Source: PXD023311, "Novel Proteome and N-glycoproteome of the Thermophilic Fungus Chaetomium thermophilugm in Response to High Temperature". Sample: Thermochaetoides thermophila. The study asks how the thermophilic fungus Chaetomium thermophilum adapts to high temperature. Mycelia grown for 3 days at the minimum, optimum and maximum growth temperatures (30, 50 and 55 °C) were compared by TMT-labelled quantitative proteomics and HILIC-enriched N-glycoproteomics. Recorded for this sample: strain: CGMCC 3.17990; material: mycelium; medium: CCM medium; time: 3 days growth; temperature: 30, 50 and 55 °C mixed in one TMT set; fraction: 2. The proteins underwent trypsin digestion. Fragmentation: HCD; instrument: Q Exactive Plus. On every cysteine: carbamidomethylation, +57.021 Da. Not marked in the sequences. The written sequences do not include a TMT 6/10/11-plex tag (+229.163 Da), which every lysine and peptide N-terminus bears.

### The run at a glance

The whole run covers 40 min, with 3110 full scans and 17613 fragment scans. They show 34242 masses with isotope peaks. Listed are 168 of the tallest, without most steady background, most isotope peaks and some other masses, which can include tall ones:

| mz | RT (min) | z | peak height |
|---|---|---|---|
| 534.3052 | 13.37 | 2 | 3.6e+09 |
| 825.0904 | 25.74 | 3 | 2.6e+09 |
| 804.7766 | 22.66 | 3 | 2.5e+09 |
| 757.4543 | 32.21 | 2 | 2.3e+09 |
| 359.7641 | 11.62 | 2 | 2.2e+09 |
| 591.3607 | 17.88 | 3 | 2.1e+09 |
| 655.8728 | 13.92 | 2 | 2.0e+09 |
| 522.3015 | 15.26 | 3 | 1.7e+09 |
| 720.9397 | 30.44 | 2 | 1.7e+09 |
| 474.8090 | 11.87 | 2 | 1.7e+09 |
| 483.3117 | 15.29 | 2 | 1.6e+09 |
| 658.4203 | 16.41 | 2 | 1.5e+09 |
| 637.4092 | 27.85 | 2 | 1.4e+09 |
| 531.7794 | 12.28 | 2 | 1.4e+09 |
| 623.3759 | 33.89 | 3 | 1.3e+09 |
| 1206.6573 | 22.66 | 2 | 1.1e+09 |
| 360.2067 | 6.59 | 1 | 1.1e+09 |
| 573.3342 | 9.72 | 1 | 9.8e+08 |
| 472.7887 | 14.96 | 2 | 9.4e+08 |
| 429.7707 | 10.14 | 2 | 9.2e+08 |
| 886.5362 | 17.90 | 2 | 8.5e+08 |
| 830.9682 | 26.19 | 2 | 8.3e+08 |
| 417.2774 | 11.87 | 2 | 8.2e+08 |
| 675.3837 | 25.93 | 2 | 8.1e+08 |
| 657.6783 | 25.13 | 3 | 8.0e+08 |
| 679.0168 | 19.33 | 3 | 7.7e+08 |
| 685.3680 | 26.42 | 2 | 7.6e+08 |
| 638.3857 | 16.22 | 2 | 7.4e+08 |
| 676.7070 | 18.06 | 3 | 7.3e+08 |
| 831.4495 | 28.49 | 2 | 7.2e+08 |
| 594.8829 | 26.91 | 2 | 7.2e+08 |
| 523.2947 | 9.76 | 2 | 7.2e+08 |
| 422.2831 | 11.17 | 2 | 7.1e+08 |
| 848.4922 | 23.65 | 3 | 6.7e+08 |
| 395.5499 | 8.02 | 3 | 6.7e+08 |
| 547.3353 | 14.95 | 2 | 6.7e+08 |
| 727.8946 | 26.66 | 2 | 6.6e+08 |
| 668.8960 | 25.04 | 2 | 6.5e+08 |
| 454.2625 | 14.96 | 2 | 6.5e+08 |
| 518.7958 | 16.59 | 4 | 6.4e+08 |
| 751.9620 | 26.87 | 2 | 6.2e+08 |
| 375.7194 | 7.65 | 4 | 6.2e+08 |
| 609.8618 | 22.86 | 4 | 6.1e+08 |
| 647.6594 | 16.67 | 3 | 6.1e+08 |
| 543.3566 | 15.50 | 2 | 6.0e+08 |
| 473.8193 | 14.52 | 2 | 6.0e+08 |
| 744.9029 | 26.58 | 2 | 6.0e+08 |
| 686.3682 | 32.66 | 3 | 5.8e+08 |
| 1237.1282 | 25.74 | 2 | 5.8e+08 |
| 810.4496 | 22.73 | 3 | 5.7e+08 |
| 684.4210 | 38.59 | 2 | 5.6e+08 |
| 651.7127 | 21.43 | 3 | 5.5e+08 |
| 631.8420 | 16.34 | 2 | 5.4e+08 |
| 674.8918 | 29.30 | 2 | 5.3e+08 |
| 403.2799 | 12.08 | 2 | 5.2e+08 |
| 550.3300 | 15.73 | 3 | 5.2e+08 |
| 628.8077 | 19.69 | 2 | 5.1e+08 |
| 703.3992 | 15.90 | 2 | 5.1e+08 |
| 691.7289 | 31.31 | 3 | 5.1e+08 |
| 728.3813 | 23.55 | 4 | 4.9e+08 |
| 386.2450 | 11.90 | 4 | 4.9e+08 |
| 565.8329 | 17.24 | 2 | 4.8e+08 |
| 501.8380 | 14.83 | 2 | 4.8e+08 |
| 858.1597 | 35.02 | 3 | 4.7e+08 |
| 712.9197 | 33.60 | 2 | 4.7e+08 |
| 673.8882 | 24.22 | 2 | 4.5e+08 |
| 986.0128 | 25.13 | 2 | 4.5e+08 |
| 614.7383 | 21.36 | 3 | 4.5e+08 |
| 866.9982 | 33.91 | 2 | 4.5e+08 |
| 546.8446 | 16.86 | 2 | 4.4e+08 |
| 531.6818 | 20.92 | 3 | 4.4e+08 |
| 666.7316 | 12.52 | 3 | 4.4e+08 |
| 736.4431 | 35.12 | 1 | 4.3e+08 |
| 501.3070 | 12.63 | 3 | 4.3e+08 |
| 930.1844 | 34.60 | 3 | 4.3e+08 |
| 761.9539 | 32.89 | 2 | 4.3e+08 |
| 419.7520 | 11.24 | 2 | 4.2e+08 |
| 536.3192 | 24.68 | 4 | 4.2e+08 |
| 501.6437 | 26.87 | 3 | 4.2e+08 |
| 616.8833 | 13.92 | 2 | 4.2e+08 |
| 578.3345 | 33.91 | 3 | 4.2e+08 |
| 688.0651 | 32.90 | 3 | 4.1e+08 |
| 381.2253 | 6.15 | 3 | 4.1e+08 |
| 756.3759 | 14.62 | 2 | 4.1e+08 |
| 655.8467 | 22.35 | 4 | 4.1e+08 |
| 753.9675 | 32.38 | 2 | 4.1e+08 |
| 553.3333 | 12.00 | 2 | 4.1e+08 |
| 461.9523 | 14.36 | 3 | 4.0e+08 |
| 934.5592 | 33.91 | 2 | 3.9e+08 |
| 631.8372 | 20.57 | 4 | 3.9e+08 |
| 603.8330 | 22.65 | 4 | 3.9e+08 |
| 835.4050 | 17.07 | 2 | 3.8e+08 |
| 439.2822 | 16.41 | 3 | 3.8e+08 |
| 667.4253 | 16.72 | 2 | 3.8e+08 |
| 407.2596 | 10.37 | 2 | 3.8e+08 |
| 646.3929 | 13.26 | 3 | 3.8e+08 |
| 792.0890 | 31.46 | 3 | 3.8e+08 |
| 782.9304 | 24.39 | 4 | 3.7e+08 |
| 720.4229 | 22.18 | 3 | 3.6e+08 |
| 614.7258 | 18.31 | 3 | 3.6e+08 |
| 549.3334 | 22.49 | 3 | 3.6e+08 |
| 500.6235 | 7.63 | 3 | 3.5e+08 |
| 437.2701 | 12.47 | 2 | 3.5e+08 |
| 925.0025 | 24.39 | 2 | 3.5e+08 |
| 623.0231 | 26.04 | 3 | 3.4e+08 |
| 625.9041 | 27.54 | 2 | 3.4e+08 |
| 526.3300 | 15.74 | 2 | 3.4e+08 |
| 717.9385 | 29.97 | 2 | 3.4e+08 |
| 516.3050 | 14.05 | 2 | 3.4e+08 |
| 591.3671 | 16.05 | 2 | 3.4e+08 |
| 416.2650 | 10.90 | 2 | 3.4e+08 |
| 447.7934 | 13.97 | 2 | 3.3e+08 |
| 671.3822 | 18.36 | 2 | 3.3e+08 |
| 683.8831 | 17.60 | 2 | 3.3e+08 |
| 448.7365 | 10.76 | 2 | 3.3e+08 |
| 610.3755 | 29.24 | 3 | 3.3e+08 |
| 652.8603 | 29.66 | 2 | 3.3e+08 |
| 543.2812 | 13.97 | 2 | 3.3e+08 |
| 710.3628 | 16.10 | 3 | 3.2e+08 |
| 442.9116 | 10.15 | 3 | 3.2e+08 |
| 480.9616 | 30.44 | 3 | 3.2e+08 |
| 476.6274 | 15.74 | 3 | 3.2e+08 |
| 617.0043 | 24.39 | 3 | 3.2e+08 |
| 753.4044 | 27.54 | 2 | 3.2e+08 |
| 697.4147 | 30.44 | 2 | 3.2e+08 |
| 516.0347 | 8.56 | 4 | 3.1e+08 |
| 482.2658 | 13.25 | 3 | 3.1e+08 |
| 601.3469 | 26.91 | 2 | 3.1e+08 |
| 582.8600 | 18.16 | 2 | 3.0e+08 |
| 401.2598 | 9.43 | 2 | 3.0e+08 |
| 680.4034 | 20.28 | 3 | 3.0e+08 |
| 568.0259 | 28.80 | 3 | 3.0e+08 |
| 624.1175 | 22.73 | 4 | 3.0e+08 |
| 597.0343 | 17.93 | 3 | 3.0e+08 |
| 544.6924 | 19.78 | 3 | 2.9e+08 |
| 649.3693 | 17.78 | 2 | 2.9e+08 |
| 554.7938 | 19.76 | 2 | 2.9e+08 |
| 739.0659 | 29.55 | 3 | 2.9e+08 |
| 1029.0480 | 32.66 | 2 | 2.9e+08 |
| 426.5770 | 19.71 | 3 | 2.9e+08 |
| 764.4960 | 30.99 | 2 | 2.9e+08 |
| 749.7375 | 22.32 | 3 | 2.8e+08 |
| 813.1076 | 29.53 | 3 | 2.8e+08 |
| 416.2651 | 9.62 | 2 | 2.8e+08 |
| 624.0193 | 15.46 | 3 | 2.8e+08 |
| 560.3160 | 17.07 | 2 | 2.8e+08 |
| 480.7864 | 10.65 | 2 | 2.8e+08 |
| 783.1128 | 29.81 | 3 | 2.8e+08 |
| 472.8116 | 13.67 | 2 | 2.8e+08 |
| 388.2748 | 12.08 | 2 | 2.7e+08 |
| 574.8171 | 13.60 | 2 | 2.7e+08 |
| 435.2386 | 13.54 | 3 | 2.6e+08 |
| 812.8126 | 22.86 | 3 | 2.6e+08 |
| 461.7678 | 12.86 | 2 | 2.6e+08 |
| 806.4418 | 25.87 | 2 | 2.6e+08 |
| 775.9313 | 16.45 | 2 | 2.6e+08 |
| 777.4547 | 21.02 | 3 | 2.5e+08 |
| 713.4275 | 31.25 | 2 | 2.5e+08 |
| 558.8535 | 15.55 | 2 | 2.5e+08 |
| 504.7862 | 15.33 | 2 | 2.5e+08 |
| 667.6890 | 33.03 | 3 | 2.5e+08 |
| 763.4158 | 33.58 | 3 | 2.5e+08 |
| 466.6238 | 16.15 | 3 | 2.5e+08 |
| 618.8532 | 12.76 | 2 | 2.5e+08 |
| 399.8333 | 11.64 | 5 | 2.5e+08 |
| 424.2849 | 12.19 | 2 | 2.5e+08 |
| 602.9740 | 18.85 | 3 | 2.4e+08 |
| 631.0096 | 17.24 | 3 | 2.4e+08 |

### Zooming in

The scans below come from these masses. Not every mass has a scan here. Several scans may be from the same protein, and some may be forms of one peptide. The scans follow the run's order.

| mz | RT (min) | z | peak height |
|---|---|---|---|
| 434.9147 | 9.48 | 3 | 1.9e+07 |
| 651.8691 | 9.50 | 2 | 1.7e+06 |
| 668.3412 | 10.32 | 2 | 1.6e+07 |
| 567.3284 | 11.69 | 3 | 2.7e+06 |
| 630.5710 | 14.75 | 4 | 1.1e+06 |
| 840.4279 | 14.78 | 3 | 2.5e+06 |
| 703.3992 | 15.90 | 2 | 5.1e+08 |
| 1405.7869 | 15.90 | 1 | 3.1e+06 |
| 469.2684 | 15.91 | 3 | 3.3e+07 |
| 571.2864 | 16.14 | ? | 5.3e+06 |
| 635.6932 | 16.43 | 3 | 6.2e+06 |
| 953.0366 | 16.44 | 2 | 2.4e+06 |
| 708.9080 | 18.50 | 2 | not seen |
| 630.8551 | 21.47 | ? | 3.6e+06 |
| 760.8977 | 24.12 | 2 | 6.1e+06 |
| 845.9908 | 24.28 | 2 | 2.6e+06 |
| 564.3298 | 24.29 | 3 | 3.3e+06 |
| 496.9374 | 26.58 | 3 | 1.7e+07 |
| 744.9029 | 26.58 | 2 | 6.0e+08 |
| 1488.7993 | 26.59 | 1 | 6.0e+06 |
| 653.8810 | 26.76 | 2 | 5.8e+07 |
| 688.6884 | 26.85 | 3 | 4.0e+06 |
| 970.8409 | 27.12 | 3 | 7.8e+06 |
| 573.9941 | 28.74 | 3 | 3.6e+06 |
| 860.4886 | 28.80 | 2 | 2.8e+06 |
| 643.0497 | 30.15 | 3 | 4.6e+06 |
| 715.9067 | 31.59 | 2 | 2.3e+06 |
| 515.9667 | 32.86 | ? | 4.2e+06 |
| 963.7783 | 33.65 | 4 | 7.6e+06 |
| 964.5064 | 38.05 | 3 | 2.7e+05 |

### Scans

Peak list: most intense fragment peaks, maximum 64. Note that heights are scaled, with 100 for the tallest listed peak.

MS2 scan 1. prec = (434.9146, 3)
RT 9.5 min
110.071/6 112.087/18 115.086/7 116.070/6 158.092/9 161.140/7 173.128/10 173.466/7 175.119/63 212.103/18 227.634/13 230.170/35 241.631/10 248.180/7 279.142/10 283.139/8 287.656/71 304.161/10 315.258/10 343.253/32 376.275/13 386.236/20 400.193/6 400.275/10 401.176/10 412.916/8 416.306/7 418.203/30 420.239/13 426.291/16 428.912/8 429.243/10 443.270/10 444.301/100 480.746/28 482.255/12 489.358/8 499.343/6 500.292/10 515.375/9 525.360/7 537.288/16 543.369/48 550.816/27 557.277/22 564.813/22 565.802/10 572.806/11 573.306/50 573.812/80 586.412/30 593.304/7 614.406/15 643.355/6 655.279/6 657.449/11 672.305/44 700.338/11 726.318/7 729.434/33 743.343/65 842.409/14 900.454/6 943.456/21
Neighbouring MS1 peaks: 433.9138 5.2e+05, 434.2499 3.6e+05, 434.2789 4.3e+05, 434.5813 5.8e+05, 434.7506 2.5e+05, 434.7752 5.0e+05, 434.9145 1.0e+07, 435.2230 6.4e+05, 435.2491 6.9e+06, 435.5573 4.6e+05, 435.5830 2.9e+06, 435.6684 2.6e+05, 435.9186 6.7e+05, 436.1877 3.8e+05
Assignment: LTVADRNER [secure, 99%]
Source protein: Large ribosomal subunit protein uL6m (CTHT_0043460, G0S8U5, Chaetomium thermophilum)
Peak annotations: R-NH3 immonium 112.09 | y1-NH3 158.09 | y1 175.12 | tag ion 230.17 | y4-NH3++ 279.14 | y4++ 287.66 | y2 304.16 | a1 315.26 | b1 343.25 | y3-H2O 400.19 | y3-NH3 401.18 | a2 416.31 | y3 418.20 | b2-H2O 426.29 | parent-H2O+++ 428.91 | parent-NH3+++ 429.24 | b6++ 443.27 | b2 444.30 | y8++ 480.75 | b7++ 500.29 | a3 515.38 | b3-H2O 525.36 | b3 543.37 | y4-NH3 557.28 | b8++ 564.81 | a4 586.41 | b4 614.41 | y5-NH3 672.31 | b5 729.43 | y6-NH3 743.34 | y7-NH3 842.41 | y8-NH3 943.46

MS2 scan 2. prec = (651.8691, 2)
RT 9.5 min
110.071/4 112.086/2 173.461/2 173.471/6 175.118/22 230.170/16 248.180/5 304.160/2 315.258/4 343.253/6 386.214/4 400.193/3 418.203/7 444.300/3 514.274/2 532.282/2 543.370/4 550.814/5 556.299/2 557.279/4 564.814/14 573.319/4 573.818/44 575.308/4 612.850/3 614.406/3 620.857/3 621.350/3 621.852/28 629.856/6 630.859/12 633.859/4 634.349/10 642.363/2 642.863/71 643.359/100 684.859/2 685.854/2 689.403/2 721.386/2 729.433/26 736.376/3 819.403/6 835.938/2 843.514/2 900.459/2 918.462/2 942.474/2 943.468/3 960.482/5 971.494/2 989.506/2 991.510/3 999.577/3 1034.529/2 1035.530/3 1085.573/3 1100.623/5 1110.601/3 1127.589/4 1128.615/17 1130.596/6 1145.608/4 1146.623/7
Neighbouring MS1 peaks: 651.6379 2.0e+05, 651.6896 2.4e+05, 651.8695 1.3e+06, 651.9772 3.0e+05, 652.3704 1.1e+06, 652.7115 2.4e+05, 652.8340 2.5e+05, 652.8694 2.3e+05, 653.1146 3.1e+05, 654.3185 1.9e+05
The same neutral mass as scan 1, in a different charge state and at about the same time. Recurring here: that scan's b2, b3, b4, b5, b8++, y1, y2 and y3.
Assignment: LTVADRNER [secure, 99%]
Source protein: Large ribosomal subunit protein uL6m (CTHT_0043460, G0S8U5, Chaetomium thermophilum)
Peak annotations: R-NH3 immonium 112.09 | y1 175.12 | tag ion 230.17 | y2 304.16 | a1 315.26 | b1 343.25 | y3-H2O 400.19 | y3 418.20 | b2 444.30 | b3 543.37 | y4-H2O 556.30 | y4-NH3 557.28 | b8++ 564.81 | b4 614.41 | parent-H2O++ 642.86 | parent-NH3++ 643.36 | b5 729.43 | y8-H2O 942.47 | y8 960.48 | b7 999.58 | a8 1100.62 | b8-H2O 1110.60 | b8 1128.62

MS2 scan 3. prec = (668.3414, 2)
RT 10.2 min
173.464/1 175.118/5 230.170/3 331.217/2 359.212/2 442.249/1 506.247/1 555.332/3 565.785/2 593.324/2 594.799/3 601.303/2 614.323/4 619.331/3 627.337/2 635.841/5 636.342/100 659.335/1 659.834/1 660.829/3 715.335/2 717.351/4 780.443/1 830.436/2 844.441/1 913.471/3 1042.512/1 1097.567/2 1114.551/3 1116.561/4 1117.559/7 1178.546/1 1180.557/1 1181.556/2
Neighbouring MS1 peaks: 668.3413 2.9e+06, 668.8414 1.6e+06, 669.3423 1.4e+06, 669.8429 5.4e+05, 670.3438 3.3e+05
Assignment: EM[Oxidation]LPQSTER [probable, 90%]
Source protein: K Homology domain-containing protein (CTHT_0025510, G0S5Z9, Chaetomium thermophilum)
Peak annotations: y1 175.12 | tag ion 230.17 | a1 331.22 | b1 359.21 | b2-CH4SO 442.25 | b2 506.25 | b3-CH4SO 555.33 | b3 619.33 | parent-CH4SO++ 636.34 | parent-H2O++ 659.34 | parent-H2O++ 13C 659.83 | y6 717.35 | b5-CH4SO 780.44 | y7 830.44 | b5 844.44 | b6-H2O 913.47 | b8-CH4SO 1097.57

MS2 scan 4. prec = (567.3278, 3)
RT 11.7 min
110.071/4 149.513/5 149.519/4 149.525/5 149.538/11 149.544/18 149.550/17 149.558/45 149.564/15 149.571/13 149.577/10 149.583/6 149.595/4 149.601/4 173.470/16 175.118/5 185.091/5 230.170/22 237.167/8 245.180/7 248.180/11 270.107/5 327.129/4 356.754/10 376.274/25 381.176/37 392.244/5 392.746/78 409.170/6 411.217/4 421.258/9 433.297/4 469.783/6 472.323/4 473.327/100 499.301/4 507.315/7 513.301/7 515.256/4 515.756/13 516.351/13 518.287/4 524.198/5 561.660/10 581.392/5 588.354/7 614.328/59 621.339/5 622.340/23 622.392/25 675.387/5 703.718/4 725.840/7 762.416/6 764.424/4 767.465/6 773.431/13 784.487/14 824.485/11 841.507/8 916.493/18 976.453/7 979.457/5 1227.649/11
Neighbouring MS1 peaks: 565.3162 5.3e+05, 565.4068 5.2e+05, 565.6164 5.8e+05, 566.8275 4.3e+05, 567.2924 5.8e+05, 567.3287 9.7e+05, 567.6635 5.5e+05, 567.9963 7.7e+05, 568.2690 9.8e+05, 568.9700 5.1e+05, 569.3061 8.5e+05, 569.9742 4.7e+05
Assignment: RVLADGPSSDPK [secure, 99%]
Source protein: 60S ribosomal protein L14-like protein (CTHT_0014490, G0S1R0, Chaetomium thermophilum)
Peak annotations: int. PS 185.09 | tag ion 230.17 | y2++ 237.17 | int. DGP 270.11 | y1 376.27 | b5++ 392.75 | b6++ 421.26 | b7++ 469.78 | y2 473.33 | b8++ 513.30 | b3-NH3 581.39 | y3 588.35 | b10++ 614.33 | y4 675.39 | y5 762.42 | b5-NH3 767.47 | b5 784.49 | b6-NH3 824.49 | b6 841.51 | y7 916.49 | b10 1227.65

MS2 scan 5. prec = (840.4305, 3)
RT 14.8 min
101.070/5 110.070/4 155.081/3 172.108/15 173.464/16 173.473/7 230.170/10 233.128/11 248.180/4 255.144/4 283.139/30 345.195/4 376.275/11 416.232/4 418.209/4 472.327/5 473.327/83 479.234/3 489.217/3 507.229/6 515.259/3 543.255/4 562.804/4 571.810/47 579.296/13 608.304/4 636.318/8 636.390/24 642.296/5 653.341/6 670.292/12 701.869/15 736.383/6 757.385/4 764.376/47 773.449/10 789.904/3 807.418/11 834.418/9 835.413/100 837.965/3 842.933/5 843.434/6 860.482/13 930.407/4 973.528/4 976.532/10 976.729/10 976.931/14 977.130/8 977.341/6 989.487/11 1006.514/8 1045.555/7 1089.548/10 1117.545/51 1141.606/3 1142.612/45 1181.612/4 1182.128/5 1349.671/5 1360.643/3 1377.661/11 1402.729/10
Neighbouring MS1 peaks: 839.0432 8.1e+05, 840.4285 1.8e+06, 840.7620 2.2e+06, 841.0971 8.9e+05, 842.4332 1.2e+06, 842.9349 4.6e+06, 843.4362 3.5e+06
Assignment: DAYGQAPGQPYPGQSHYPK [secure, 99%]
Source protein: Protein kinase C-like (CTHT_0037100, G0S7P8, Chaetomium thermophilum)
Peak annotations: Q immonium 101.07 | H immonium 110.07 | int. PG 155.08 | tag ion 230.17 | int. PGQ 283.14 | b1 345.20 | y1 376.28 | b2 416.23 | y2 473.33 | int. PGQSH 507.23 | int. PGQPY 543.26 | y8-H2O++ 562.80 | y8++ 571.81 | b3 579.30 | b4 636.32 | y3 636.39 | y9++ 653.34 | int. PGQSHY 670.29 | y10++ 701.87 | a5 736.38 | y11-NH3++ 757.39 | b5 764.38 | y4 773.45 | a6 807.42 | parent-H2O+++ 834.42 | b6 835.41 | y13++ 842.93 | y13++ 13C 843.43 | y5 860.48 | b8 989.49 | y7 1045.56 | a9 1089.55 | b9 1117.55 | y8 1142.61 | a11 1349.67 | b11-NH3 1360.64 | b11 1377.66 | y10 1402.73

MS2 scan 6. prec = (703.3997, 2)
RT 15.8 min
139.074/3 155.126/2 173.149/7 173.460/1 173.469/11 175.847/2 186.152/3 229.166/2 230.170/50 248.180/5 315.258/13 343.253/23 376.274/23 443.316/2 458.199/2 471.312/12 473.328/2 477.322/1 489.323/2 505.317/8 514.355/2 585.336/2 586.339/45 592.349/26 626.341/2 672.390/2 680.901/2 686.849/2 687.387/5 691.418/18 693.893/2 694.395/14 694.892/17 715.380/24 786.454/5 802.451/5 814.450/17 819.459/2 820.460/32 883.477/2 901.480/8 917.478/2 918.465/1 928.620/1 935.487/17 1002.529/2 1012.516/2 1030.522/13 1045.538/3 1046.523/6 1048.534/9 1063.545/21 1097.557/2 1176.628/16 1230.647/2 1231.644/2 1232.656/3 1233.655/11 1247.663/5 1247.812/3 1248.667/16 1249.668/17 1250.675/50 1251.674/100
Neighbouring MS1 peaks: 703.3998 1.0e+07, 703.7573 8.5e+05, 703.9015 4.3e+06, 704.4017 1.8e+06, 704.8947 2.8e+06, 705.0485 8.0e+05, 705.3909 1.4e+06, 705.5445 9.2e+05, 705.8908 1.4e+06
Assignment: LQDEVSEK [secure, 99%]
Source protein: LysM domain-containing protein (CTHT_0025200, G0S5W8, Chaetomium thermophilum)
Peak annotations: tag ion 230.17 | a1 315.26 | b1 343.25 | y1 376.27 | a2 443.32 | b2 471.31 | y2 505.32 | b3 586.34 | y3 592.35 | a4 687.39 | y4 691.42 | parent-H2O++ 694.40 | parent-NH3++ 694.89 | b4 715.38 | a5 786.45 | y5-H2O 802.45 | b5 814.45 | y5 820.46 | b6-H2O 883.48 | b6 901.48 | y6-H2O 917.48 | y6-NH3 918.47 | y6 935.49 | a7 1002.53 | b7-H2O 1012.52 | b7 1030.52 | y7-H2O 1045.54 | y7-NH3 1046.52 | y7 1063.55

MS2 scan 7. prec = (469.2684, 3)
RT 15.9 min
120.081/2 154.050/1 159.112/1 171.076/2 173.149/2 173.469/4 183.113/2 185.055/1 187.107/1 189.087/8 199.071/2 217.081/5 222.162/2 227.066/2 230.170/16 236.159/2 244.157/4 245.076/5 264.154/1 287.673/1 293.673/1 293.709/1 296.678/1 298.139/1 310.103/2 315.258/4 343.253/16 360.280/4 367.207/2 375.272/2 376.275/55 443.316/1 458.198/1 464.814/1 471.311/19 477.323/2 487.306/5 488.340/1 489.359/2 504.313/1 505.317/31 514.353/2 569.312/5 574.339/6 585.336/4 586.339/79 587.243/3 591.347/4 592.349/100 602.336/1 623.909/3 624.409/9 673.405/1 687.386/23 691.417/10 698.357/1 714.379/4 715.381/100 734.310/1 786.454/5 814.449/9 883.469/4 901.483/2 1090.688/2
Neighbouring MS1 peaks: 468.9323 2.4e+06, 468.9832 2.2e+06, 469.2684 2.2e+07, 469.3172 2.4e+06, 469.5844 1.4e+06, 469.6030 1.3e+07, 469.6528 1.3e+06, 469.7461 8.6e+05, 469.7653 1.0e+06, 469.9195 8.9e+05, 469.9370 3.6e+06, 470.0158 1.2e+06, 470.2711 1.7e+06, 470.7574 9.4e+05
Same neutral mass as scan 6, in a different charge state and at about the same time. Shared peaks include scan 6's b3, b4, b5, b6, y1, y2, y3 and y4.
Assignment: LQDEVSEK [secure, 99%]
Source protein: LysM domain-containing protein (CTHT_0025200, G0S5W8, Chaetomium thermophilum)
Peak annotations: int. VS-CO 159.11 | int. VS 187.11 | int. SE-CO 189.09 | int. SE-H2O 199.07 | int. SE 217.08 | int. DE-H2O 227.07 | tag ion 230.17 | y2-H2O++ 244.16 | int. DE 245.08 | y3-H2O++ 287.67 | y3++ 296.68 | a1 315.26 | b1 343.25 | y1 376.28 | a2 443.32 | b2 471.31 | y2-H2O 487.31 | y2 505.32 | b3-NH3 569.31 | y3-H2O 574.34 | b3 586.34 | y3 592.35 | y4-H2O 673.41 | a4 687.39 | y4 691.42 | b4-NH3 698.36 | b4 715.38 | a5 786.45 | b5 814.45 | b6-H2O 883.47 | b6 901.48

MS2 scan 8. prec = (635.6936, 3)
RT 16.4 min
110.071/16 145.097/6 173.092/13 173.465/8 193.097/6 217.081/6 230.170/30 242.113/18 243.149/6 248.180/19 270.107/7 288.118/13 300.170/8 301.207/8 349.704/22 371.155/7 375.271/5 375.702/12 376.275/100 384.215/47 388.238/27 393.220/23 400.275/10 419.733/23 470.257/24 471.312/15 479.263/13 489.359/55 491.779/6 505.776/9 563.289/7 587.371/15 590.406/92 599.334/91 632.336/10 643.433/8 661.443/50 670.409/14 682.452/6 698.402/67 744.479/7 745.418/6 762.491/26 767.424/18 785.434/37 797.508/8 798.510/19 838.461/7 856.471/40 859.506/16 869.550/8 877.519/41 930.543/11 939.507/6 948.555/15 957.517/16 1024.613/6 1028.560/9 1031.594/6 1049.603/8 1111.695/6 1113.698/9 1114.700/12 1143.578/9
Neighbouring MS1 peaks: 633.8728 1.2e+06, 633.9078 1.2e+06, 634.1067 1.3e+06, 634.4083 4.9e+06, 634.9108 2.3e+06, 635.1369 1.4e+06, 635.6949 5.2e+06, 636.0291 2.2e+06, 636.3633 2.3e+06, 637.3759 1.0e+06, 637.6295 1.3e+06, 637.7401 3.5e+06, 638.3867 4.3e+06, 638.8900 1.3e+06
Assignment: SAPNVSATADTATIK [secure, 98%]
Source protein: Putative GTPase-activating protein (CTHT_0070910, G0SFI1, Chaetomium thermophilum)
Peak annotations: int. AT-CO 145.10 | int. AT 173.09 | int. DT 217.08 | tag ion 230.17 | int. TAD-H2O 270.11 | int. TAD 288.12 | y1 376.28 | b2 388.24 | y2 489.36 | y3 590.41 | b4 599.33 | y4-H2O 643.43 | y4 661.44 | a5 670.41 | b5 698.40 | y5-H2O 744.48 | y5 762.49 | b6-H2O 767.42 | b6 785.43 | b7-H2O 838.46 | b7 856.47 | y6-H2O 859.51 | y6 877.52 | y7-H2O 930.54 | b8-H2O 939.51 | y7 948.56 | b8 957.52 | b9 1028.56 | y8-H2O 1031.59 | y8 1049.60 | b10 1143.58

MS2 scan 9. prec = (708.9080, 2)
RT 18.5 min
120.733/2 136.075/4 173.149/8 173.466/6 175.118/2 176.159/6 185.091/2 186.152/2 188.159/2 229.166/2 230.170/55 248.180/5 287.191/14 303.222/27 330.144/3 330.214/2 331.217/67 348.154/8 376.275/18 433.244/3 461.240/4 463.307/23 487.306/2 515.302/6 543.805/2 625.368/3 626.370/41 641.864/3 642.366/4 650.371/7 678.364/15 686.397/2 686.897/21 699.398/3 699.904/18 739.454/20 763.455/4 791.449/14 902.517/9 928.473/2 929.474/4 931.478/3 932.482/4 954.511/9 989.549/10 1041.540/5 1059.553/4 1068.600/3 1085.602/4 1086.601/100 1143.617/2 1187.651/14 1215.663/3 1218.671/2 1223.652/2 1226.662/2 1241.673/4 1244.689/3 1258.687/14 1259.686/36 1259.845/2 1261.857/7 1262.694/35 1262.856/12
Assignment: TPSYIYSK [secure, 99%]
Source protein: Putative ATP-binding cassette (ABC) transporter protein (CTHT_0046530, G0S9N5, Chaetomium thermophilum)
Peak annotations: Y immonium 136.08 | int. PS 185.09 | tag ion 230.17 | a1 303.22 | int. PSY-H2O 330.14 | b1 331.22 | int. PSY 348.15 | y1 376.28 | int. PSYI 461.24 | y2 463.31 | a3 487.31 | b3 515.30 | y7++ 543.81 | y3 626.37 | a4 650.37 | b4 678.36 | parent-H2O++ 699.90 | y4 739.45 | a5 763.46 | b5 791.45 | y5 902.52 | b6 954.51 | y6 989.55 | b7 1041.54 | y7-H2O 1068.60 | y7 1086.60

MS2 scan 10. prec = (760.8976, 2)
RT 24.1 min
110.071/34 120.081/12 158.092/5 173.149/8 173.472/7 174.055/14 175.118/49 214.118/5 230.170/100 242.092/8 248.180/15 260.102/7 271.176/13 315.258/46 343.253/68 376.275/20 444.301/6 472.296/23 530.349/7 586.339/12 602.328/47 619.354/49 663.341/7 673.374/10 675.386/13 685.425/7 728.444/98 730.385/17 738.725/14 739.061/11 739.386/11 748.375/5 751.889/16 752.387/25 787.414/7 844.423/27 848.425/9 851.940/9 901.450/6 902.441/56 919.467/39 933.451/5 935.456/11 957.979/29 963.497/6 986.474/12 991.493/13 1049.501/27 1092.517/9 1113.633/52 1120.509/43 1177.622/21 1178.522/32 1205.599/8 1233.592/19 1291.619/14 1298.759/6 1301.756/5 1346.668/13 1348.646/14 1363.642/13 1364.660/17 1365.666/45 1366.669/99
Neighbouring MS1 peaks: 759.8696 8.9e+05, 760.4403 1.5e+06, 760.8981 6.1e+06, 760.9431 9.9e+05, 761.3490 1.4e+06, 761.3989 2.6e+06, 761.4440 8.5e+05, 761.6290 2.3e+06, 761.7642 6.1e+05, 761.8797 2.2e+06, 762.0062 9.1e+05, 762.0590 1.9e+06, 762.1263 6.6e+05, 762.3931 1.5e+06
Assignment: LENSGGDW[Dioxidation]ILR [probable, 90%]
Source protein: LysM domain-containing protein (CTHT_0025200, G0S5W8, Chaetomium thermophilum)
Peak annotations: y1-NH3 158.09 | y1 175.12 | tag ion 230.17 | y2-NH3 271.18 | a1 315.26 | b1 343.25 | a2 444.30 | b2 472.30 | b3 586.34 | y4-NH3 602.33 | y4 619.35 | b4 673.37 | b5 730.39 | parent-H2O++ 751.89 | parent-NH3++ 752.39 | b6 787.41 | y7 848.43 | b7 902.44 | y8 935.46 | y9 1049.50 | a8 1092.52 | b8 1120.51 | a9 1205.60 | b9 1233.59 | b10 1346.67

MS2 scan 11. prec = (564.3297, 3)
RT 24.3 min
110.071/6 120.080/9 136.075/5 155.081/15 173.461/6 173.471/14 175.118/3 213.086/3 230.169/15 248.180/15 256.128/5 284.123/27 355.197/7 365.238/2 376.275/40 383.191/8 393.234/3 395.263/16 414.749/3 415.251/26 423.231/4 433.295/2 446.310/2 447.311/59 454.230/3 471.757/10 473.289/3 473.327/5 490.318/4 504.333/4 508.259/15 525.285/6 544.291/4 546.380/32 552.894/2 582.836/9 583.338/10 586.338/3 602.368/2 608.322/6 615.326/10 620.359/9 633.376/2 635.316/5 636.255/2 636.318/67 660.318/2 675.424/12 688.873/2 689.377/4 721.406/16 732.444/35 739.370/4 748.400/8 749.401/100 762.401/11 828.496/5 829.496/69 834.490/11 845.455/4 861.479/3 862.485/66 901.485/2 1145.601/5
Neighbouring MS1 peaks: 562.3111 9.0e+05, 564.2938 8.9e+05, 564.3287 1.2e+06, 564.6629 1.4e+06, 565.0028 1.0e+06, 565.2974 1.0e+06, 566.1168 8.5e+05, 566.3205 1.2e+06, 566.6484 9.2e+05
Assignment: YDQLLPGEVAK [secure, 99%]
Source protein: Fe2OG dioxygenase domain-containing protein (CTHT_0047190, G0S9U3, Chaetomium thermophilum)
Peak annotations: Y immonium 136.08 | int. PG 155.08 | tag ion 230.17 | int. PGE 284.12 | a1 365.24 | y1 376.28 | int. PGEV 383.19 | b1 393.23 | y6++ 415.25 | y2 447.31 | int. PGEVA 454.23 | b2 508.26 | y3 546.38 | a3 608.32 | b3 636.32 | y4 675.42 | a4 721.41 | y5 732.44 | b4 749.40 | y6 829.50 | a5 834.49 | b5-NH3 845.46 | b5 862.49 | b8 1145.60

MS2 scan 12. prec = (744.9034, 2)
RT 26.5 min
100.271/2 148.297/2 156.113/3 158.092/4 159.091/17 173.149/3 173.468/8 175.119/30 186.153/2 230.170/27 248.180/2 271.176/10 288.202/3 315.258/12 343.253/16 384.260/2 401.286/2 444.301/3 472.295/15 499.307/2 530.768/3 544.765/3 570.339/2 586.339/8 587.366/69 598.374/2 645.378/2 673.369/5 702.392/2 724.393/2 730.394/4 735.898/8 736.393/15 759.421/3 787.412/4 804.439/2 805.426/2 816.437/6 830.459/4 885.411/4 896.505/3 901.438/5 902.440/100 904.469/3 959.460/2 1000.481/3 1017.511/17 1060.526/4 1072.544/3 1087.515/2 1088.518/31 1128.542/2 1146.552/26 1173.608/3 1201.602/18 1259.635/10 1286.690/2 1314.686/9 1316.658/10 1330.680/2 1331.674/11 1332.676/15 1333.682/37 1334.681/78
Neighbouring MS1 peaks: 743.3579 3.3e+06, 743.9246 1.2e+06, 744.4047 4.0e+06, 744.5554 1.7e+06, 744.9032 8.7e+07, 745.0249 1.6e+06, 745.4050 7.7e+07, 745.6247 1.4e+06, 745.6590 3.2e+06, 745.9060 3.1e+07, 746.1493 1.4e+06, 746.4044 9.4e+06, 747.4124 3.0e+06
Against scan 10, this peptide measures about 31.99 Da lighter. Recurring here: that scan's b1, b2, b3, b4, b5, b6, b7 and y1. Moved by the same mass: that scan's b8 to 1088.52, b9 to 1201.60, b10 to 1314.69, y4 to 587.37, y7 to 816.44.
Assignment: LENSGGDWILR [secure, 99%]
Source protein: LysM domain-containing protein (CTHT_0025200, G0S5W8, Chaetomium thermophilum)
Peak annotations: y1-NH3 158.09 | W immonium 159.09 | y1 175.12 | tag ion 230.17 | y2-NH3 271.18 | y2 288.20 | a1 315.26 | b1 343.25 | y3-NH3 384.26 | y3 401.29 | a2 444.30 | b2 472.30 | y4-NH3 570.34 | b3 586.34 | y4 587.37 | a4 645.38 | b4 673.37 | y5 702.39 | b5 730.39 | parent-H2O++ 735.90 | parent-NH3++ 736.39 | y6 759.42 | b6 787.41 | y7 816.44 | b7-NH3 885.41 | b7 902.44 | y9-NH3 1000.48 | y9 1017.51 | a8 1060.53 | b8 1088.52 | y10-H2O 1128.54 | y10 1146.55 | a9 1173.61 | b9 1201.60 | a10 1286.69 | b10 1314.69

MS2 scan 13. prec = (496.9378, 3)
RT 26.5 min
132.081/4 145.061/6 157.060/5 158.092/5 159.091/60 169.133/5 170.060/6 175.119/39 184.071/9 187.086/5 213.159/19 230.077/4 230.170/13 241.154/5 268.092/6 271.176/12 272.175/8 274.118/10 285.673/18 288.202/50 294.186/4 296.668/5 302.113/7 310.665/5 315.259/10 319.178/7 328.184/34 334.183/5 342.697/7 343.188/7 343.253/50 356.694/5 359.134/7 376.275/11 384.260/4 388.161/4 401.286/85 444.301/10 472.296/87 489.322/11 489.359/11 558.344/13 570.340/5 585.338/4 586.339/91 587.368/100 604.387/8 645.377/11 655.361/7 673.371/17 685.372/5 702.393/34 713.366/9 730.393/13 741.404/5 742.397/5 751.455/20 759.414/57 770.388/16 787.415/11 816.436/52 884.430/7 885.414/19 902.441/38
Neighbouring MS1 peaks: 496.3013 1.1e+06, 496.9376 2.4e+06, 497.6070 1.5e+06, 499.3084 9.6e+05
Same neutral mass as scan 12, at another charge and at about the same time. Shared peaks include scan 12's b7, y1, y2, y3, y4, y5, y6 and y7.
Assignment: LENSGGDWILR [secure, 99%]
Source protein: LysM domain-containing protein (CTHT_0025200, G0S5W8, Chaetomium thermophilum)
Peak annotations: int. SG 145.06 | y1-NH3 158.09 | W immonium 159.09 | y1 175.12 | int. GGD 230.08 | tag ion 230.17 | y2-NH3 271.18 | int. DW-CO 274.12 | y4-NH3++ 285.67 | y2 288.20 | y4++ 294.19 | int. DW 302.11 | a1 315.26 | y5-H2O++ 342.70 | y5-NH3++ 343.19 | b1 343.25 | int. GDW 359.13 | y3-NH3 384.26 | y3 401.29 | a2 444.30 | b2 472.30 | a3 558.34 | y4-NH3 570.34 | b3 586.34 | y4 587.37 | a4 645.38 | b4-H2O 655.36 | b4 673.37 | y5-NH3 685.37 | y5 702.39 | b5-NH3 713.37 | b5 730.39 | y6-H2O 741.40 | y6 759.41 | b6-NH3 770.39 | b6 787.42 | y7 816.44 | b7-H2O 884.43 | b7-NH3 885.41 | b7 902.44

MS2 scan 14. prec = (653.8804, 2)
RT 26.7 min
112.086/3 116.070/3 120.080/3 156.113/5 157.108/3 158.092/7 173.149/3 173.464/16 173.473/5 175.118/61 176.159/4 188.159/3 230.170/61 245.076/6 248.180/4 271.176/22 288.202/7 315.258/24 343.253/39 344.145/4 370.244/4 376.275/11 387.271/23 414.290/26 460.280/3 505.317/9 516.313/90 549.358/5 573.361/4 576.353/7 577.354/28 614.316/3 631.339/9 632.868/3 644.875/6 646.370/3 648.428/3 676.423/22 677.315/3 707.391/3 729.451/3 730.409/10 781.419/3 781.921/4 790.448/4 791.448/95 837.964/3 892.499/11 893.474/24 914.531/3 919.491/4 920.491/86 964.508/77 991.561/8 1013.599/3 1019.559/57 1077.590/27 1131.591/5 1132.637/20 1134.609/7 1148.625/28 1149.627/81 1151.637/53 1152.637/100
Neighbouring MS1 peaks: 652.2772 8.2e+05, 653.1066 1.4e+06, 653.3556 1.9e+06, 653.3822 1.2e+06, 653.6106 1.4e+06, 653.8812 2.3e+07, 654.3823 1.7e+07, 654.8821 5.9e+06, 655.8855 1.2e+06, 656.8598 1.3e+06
Assignment: LAYVDEVIR [secure, 99%]
Source protein: Putative ATP-binding cassette (ABC) transporter protein (CTHT_0046530, G0S9N5, Chaetomium thermophilum)
Peak annotations: R-NH3 immonium 112.09 | y1-H2O 157.11 | y1-NH3 158.09 | y1 175.12 | tag ion 230.17 | int. DE 245.08 | y2-NH3 271.18 | y2 288.20 | a1 315.26 | b1 343.25 | int. VDE 344.15 | y3-NH3 370.24 | y3 387.27 | b2 414.29 | y4 516.31 | a3 549.36 | b3 577.35 | y5-NH3 614.32 | y5 631.34 | parent-H2O++ 644.88 | a4 648.43 | b4 676.42 | y6 730.41 | b5 791.45 | a6 892.50 | y7 893.47 | b6 920.49 | y8 964.51 | a7 991.56 | b7 1019.56 | b8 1132.64

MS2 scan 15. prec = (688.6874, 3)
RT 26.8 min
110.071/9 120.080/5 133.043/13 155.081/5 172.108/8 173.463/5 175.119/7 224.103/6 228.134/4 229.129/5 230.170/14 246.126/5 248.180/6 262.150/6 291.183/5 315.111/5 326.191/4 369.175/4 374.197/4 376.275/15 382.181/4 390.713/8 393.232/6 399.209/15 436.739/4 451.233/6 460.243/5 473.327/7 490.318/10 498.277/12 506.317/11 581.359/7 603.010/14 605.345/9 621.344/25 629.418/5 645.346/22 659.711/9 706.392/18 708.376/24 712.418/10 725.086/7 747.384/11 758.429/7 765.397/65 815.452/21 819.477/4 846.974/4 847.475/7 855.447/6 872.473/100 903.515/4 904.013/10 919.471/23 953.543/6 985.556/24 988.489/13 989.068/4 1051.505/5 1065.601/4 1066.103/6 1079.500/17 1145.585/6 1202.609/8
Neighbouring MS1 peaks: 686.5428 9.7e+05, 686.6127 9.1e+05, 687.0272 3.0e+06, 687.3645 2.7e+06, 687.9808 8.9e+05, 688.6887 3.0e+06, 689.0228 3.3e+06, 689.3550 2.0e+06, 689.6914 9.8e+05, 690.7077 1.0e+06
Assignment: YLN[Deamidated]SGPGCIGGLFVHSR [secure, 99%]
Source protein: Kynureninase (BNA5, G0S6V5, Chaetomium thermophilum)
Peak annotations: H immonium 110.07 | F immonium 120.08 | C(cam) immonium 133.04 | int. GP 155.08 | y1 175.12 | int. IGG 228.13 | tag ion 230.17 | y2 262.15 | int. PGC 315.11 | y3-NH3 382.18 | b1 393.23 | y3 399.21 | y8++ 436.74 | y4 498.28 | b2 506.32 | b3 621.34 | y5 645.35 | b4 708.38 | b5-H2O 747.38 | y6 758.43 | b5 765.40 | y7 815.45 | y8-NH3 855.45 | y8 872.47 | b7 919.47 | y9 985.56 | a8 1051.51 | b8 1079.50 | y10 1145.59 | y11 1202.61

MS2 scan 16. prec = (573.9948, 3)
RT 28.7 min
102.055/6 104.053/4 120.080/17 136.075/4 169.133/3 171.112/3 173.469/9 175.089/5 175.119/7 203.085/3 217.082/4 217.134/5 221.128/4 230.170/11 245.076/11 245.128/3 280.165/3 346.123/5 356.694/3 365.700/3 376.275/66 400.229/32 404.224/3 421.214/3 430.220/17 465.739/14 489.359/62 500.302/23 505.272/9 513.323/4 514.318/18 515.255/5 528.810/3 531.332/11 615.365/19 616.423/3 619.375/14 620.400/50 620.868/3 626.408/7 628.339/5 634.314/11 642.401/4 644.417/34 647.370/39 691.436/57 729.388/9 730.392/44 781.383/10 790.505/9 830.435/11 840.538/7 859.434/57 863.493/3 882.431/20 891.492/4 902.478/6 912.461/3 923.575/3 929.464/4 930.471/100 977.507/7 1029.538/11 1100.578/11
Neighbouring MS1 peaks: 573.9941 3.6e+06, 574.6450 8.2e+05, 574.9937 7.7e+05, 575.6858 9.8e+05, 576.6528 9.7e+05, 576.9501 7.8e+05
Assignment: NGLTDEAVAMLK [secure, 99%]
Source protein: Fe2OG dioxygenase domain-containing protein (CTHT_0047190, G0S9U3, Chaetomium thermophilum)
Peak annotations: E immonium 102.06 | M immonium 104.05 | int. GL 171.11 | int. AM-CO 175.09 | int. AM 203.09 | int. TD 217.08 | tag ion 230.17 | int. DE 245.08 | int. TDE 346.12 | y1 376.28 | y2 489.36 | b3 514.32 | b4 615.37 | y3 620.40 | y4 691.44 | b5 730.39 | y5 790.51 | b6 859.43 | a7 902.48 | b7-H2O 912.46 | b7 930.47 | b8 1029.54 | b9 1100.58

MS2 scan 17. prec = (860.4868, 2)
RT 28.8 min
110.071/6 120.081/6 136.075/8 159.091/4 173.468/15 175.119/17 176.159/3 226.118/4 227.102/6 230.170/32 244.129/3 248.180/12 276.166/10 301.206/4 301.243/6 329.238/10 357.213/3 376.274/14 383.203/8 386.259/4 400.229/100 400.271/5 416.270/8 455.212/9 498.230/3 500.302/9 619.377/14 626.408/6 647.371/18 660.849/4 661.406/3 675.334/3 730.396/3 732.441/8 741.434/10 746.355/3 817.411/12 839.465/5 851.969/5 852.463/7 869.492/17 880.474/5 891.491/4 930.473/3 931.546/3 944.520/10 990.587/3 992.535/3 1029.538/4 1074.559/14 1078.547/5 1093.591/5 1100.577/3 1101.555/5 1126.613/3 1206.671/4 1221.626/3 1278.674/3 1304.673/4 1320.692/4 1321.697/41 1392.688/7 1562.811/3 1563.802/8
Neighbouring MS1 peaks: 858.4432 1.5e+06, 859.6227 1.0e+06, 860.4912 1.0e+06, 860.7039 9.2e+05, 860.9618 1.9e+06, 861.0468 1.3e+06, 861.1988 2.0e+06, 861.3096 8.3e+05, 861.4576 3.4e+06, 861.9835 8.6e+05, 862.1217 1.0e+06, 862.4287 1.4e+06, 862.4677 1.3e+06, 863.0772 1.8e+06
Same neutral mass as scan 16, at another charge and at about the same time. Recurring here: scan 16's b5, b7, b8, b9 and y1.
Assignment: NGLTDEAVAMLK [probable, 90%]
Source protein: Fe2OG dioxygenase domain-containing protein (CTHT_0047190, G0S9U3, Chaetomium thermophilum)
Peak annotations: tag ion 230.17 | y1 376.27 | b5 730.40 | parent-NH3++ 851.97 | b7 930.47 | y7 990.59 | b8 1029.54 | b9 1100.58 | y9 1206.67
Probably mixed in: VGNFPFTTIDPQR [z=2] - y1 175.12 | b2 386.26 | y3 400.23 | b3 500.30 | b4 647.37 | b6 891.49 | b7 992.54 | y9 1074.56 | b8 1093.59 | y10 1221.63 | b10 1321.70 | y12 1392.69

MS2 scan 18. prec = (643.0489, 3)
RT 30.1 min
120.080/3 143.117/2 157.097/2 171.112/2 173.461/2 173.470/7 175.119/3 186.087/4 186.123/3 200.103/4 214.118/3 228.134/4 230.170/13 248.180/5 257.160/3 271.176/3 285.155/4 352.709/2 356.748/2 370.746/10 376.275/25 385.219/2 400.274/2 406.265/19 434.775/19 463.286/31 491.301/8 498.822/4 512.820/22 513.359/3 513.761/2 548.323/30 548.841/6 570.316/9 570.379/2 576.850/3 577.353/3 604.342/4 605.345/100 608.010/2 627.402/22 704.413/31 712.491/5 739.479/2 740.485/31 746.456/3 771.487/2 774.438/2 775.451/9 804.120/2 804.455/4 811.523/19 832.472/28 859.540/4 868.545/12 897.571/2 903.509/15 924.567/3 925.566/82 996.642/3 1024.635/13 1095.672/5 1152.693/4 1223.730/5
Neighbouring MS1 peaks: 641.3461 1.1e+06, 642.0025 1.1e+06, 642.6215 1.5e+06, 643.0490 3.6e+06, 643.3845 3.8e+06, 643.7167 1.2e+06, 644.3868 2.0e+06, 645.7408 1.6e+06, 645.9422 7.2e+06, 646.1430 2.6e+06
Assignment: GILGGIAGGVAGAVGGN[Deamidated]K [secure, 99%]
Source protein: LysM domain-containing protein (CTHT_0025200, G0S5W8, Chaetomium thermophilum)
Peak annotations: int. LG-CO 143.12 | int. GV 157.10 | int. LG 171.11 | int. AGG 186.09 | int. AGA 200.10 | int. GGV 214.12 | int. LGG 228.13 | tag ion 230.17 | int. AGGV 285.16 | y5++ 352.71 | y1 376.28 | b2 400.27 | y2 491.30 | b3 513.36 | y3 548.32 | b4 570.38 | y4 605.35 | b5 627.40 | y5 704.41 | a6 712.49 | b6 740.49 | y6 775.45 | b7 811.52 | y7 832.47 | b8 868.55 | a9 897.57 | y8 903.51 | b9 925.57 | a10 996.64 | b10 1024.64 | b11 1095.67 | b12 1152.69 | b13 1223.73

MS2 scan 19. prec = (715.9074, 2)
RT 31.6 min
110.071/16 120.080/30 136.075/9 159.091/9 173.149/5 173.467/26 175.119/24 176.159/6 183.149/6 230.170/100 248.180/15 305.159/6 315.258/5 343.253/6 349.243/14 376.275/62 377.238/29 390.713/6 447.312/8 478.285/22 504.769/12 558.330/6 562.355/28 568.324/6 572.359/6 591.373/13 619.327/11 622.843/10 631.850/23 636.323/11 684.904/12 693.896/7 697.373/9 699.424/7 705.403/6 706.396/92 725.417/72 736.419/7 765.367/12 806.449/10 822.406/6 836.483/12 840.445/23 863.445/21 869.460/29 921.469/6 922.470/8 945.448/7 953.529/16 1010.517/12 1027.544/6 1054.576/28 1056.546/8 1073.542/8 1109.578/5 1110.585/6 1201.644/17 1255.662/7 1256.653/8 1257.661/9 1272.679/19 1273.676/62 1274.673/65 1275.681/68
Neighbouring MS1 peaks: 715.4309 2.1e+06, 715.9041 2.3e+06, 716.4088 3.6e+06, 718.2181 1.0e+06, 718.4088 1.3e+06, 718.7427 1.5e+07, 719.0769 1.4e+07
Assignment: FTLDYWK [secure, 99%]
Source protein: Phosphatase-like protein (CTHT_0021450, G0S3J2, Chaetomium thermophilum)
Peak annotations: F immonium 120.08 | Y immonium 136.08 | W immonium 159.09 | tag ion 230.17 | a1 349.24 | y1 376.28 | b1 377.24 | b2 478.29 | y2 562.36 | b3 591.37 | b4 706.40 | y3 725.42 | y4 840.45 | b5 869.46 | y5 953.53 | y6 1054.58

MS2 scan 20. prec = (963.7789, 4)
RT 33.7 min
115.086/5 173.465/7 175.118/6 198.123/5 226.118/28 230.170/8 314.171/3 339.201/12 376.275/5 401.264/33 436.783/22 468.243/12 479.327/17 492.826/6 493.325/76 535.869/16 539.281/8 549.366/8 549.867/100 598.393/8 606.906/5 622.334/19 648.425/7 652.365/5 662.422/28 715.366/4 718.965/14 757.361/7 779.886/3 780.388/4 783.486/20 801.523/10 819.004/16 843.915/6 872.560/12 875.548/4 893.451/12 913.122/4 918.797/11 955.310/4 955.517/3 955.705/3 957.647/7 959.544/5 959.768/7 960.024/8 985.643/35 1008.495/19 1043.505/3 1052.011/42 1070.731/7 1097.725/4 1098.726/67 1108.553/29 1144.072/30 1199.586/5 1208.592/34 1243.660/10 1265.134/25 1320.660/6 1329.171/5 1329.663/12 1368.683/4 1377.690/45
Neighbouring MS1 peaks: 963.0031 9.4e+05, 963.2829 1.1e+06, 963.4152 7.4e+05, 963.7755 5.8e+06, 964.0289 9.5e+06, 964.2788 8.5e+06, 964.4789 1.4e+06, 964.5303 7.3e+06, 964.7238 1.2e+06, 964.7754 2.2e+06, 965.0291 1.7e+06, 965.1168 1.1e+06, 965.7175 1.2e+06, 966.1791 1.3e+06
Assignment: KVDALLPQLEALSTEVQEADKEYQYQR [secure, 99%]
Source protein: ADP-ribosylation factor GTPase-activating protein (CTHT_0054320, G0SBP6, Chaetomium thermophilum)
Peak annotations: y1 175.12 | int. PQ-CO 198.12 | int. PQ 226.12 | tag ion 230.17 | int. LEA 314.17 | int. LPQ 339.20 | b3++ 401.26 | b4++ 436.78 | int. PQLE 468.24 | b5++ 493.33 | int. PQLEA 539.28 | b6++ 549.87 | b7++ 598.39 | y7++ 622.33 | int. PQLEAL 652.37 | b8++ 662.42 | y9++ 715.37 | b9++ 718.97 | y5 757.36 | y10++ 779.89 | y10++ 13C 780.39 | b10++ 783.49 | b3 801.52 | b11++ 819.00 | y11++ 843.92 | b4 872.56 | b12++ 875.55 | y12++ 893.45 | y21+++ 918.80 | a5 957.65 | b5 985.64 | y14++ 1008.50 | y15-NH3++ 1043.51 | y15++ 1052.01 | a6 1070.73 | b6 1098.73 | y16++ 1108.55 | y17++ 1144.07 | y18-H2O++ 1199.59 | y18++ 1208.59 | y7 1243.66 | y19++ 1265.13 | y20-NH3++ 1320.66 | y20++ 1329.17 | y20++ 13C 1329.66 | y21-H2O++ 1368.68 | y21++ 1377.69

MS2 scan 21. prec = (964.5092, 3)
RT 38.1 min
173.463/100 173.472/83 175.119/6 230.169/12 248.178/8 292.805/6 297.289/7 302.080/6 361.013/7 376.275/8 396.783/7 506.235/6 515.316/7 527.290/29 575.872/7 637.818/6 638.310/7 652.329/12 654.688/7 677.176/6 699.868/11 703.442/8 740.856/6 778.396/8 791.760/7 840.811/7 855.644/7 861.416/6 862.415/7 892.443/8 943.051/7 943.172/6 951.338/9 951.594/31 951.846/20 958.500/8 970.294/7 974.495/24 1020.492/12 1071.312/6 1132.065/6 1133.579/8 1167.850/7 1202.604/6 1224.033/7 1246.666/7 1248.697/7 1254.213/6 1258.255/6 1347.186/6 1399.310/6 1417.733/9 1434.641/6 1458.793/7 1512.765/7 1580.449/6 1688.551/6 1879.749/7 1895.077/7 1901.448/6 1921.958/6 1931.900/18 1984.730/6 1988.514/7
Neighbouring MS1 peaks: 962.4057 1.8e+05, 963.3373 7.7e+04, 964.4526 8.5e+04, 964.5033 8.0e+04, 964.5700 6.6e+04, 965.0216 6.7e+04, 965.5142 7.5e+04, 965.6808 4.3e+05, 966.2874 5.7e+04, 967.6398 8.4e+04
Assignment: WVECGILDTLVEILQNNHPPASR at M+1 [secure, 99%]
Source protein: Uncharacterized protein (CTHT_0013540, G0S1G7, Chaetomium thermophilum)
Peak annotations: y1 175.12 | tag ion 230.17 | b2 515.32 | y5 527.29 | y7 778.40 | b5 861.42 | b5 13C 862.42 | y8 892.44 | parent-NH3+++ 958.50 | b6 974.50 | y9 1020.49 | y10 1133.58 | b8 1202.60 | y11 1246.67

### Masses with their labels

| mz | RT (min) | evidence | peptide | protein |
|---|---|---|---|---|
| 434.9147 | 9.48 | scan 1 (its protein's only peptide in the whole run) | LTVADRNER | Large ribosomal subunit protein uL6m (G0S8U5) (rests on one peptide) |
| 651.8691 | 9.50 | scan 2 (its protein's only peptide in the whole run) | LTVADRNER | Large ribosomal subunit protein uL6m (G0S8U5) (rests on one peptide) |
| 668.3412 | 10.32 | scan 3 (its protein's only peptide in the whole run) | EM[Oxidation]LPQSTER | K Homology domain-containing protein (G0S5Z9) (rests on one peptide) |
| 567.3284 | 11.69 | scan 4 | RVLADGPSSDPK | 60S ribosomal protein L14-like protein (G0S1R0) |
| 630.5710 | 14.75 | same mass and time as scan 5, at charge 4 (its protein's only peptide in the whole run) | DAYGQAPGQPYPGQSHYPK | Protein kinase C-like (G0S7P8) (rests on one peptide) |
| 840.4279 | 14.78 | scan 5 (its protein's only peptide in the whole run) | DAYGQAPGQPYPGQSHYPK | Protein kinase C-like (G0S7P8) (rests on one peptide) |
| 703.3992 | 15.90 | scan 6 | LQDEVSEK | LysM domain-containing protein (G0S5W8) |
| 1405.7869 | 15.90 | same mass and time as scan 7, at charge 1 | LQDEVSEK | LysM domain-containing protein (G0S5W8) |
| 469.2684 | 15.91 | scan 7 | LQDEVSEK | LysM domain-containing protein (G0S5W8) |
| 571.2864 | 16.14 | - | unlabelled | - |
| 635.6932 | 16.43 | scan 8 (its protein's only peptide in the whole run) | SAPNVSATADTATIK | Putative GTPase-activating protein (G0SFI1) (rests on one peptide) |
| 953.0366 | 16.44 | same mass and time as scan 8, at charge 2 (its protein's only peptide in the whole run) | SAPNVSATADTATIK | Putative GTPase-activating protein (G0SFI1) (rests on one peptide) |
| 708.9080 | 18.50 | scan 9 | TPSYIYSK | Putative ATP-binding cassette (ABC) transporter protein (G0S9N5) |
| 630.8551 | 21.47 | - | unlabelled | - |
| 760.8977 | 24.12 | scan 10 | LENSGGDW[Dioxidation]ILR | LysM domain-containing protein (G0S5W8) |
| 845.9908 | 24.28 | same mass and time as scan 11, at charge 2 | YDQLLPGEVAK | Fe2OG dioxygenase domain-containing protein (G0S9U3) |
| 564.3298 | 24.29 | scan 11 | YDQLLPGEVAK | Fe2OG dioxygenase domain-containing protein (G0S9U3) |
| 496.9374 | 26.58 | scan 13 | LENSGGDWILR | LysM domain-containing protein (G0S5W8) |
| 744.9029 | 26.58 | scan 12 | LENSGGDWILR | LysM domain-containing protein (G0S5W8) |
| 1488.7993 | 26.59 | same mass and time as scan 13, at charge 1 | LENSGGDWILR | LysM domain-containing protein (G0S5W8) |
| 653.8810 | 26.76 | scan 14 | LAYVDEVIR | Putative ATP-binding cassette (ABC) transporter protein (G0S9N5) |
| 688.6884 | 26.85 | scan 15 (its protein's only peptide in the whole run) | YLN[Deamidated]SGPGCIGGLFVHSR | BNA5 (rests on one peptide) |
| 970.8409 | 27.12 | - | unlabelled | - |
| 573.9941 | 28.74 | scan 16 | NGLTDEAVAMLK | Fe2OG dioxygenase domain-containing protein (G0S9U3) |
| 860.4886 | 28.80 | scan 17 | NGLTDEAVAMLK | Fe2OG dioxygenase domain-containing protein (G0S9U3) |
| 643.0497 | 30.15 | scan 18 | GILGGIAGGVAGAVGGN[Deamidated]K | LysM domain-containing protein (G0S5W8) |
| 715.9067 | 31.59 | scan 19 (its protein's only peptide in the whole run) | FTLDYWK | Phosphatase-like protein (G0S3J2) (rests on one peptide) |
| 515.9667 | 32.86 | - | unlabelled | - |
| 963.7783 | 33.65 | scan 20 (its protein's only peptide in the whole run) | KVDALLPQLEALSTEVQEADKEYQYQR | ADP-ribosylation factor GTPase-activating protein (G0SBP6) (rests on one peptide) |
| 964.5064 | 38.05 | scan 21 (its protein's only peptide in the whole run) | WVECGILDTLVEILQNNHPPASR at M+1 | Uncharacterized protein (G0S1G7) (rests on one peptide) |

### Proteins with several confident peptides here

- Scans 6, 7, 10, 12, 13 and 18: 3 peptides of LysM domain-containing protein (CTHT_0025200, G0S5W8, Chaetomium thermophilum). These scans cover residues 45-62, 88-95 and 163-173 of its 327 residues.
- Scans 9 and 14: 2 peptides of Putative ATP-binding cassette (ABC) transporter protein (CTHT_0046530, G0S9N5, Chaetomium thermophilum). These scans cover residues 1021-1029 and 1241-1248 of its 1552 residues.
- Scans 11, 16 and 17: 2 peptides of Fe2OG dioxygenase domain-containing protein (CTHT_0047190, G0S9U3, Chaetomium thermophilum). These scans cover residues 821-832 and 930-940 of its 1061 residues.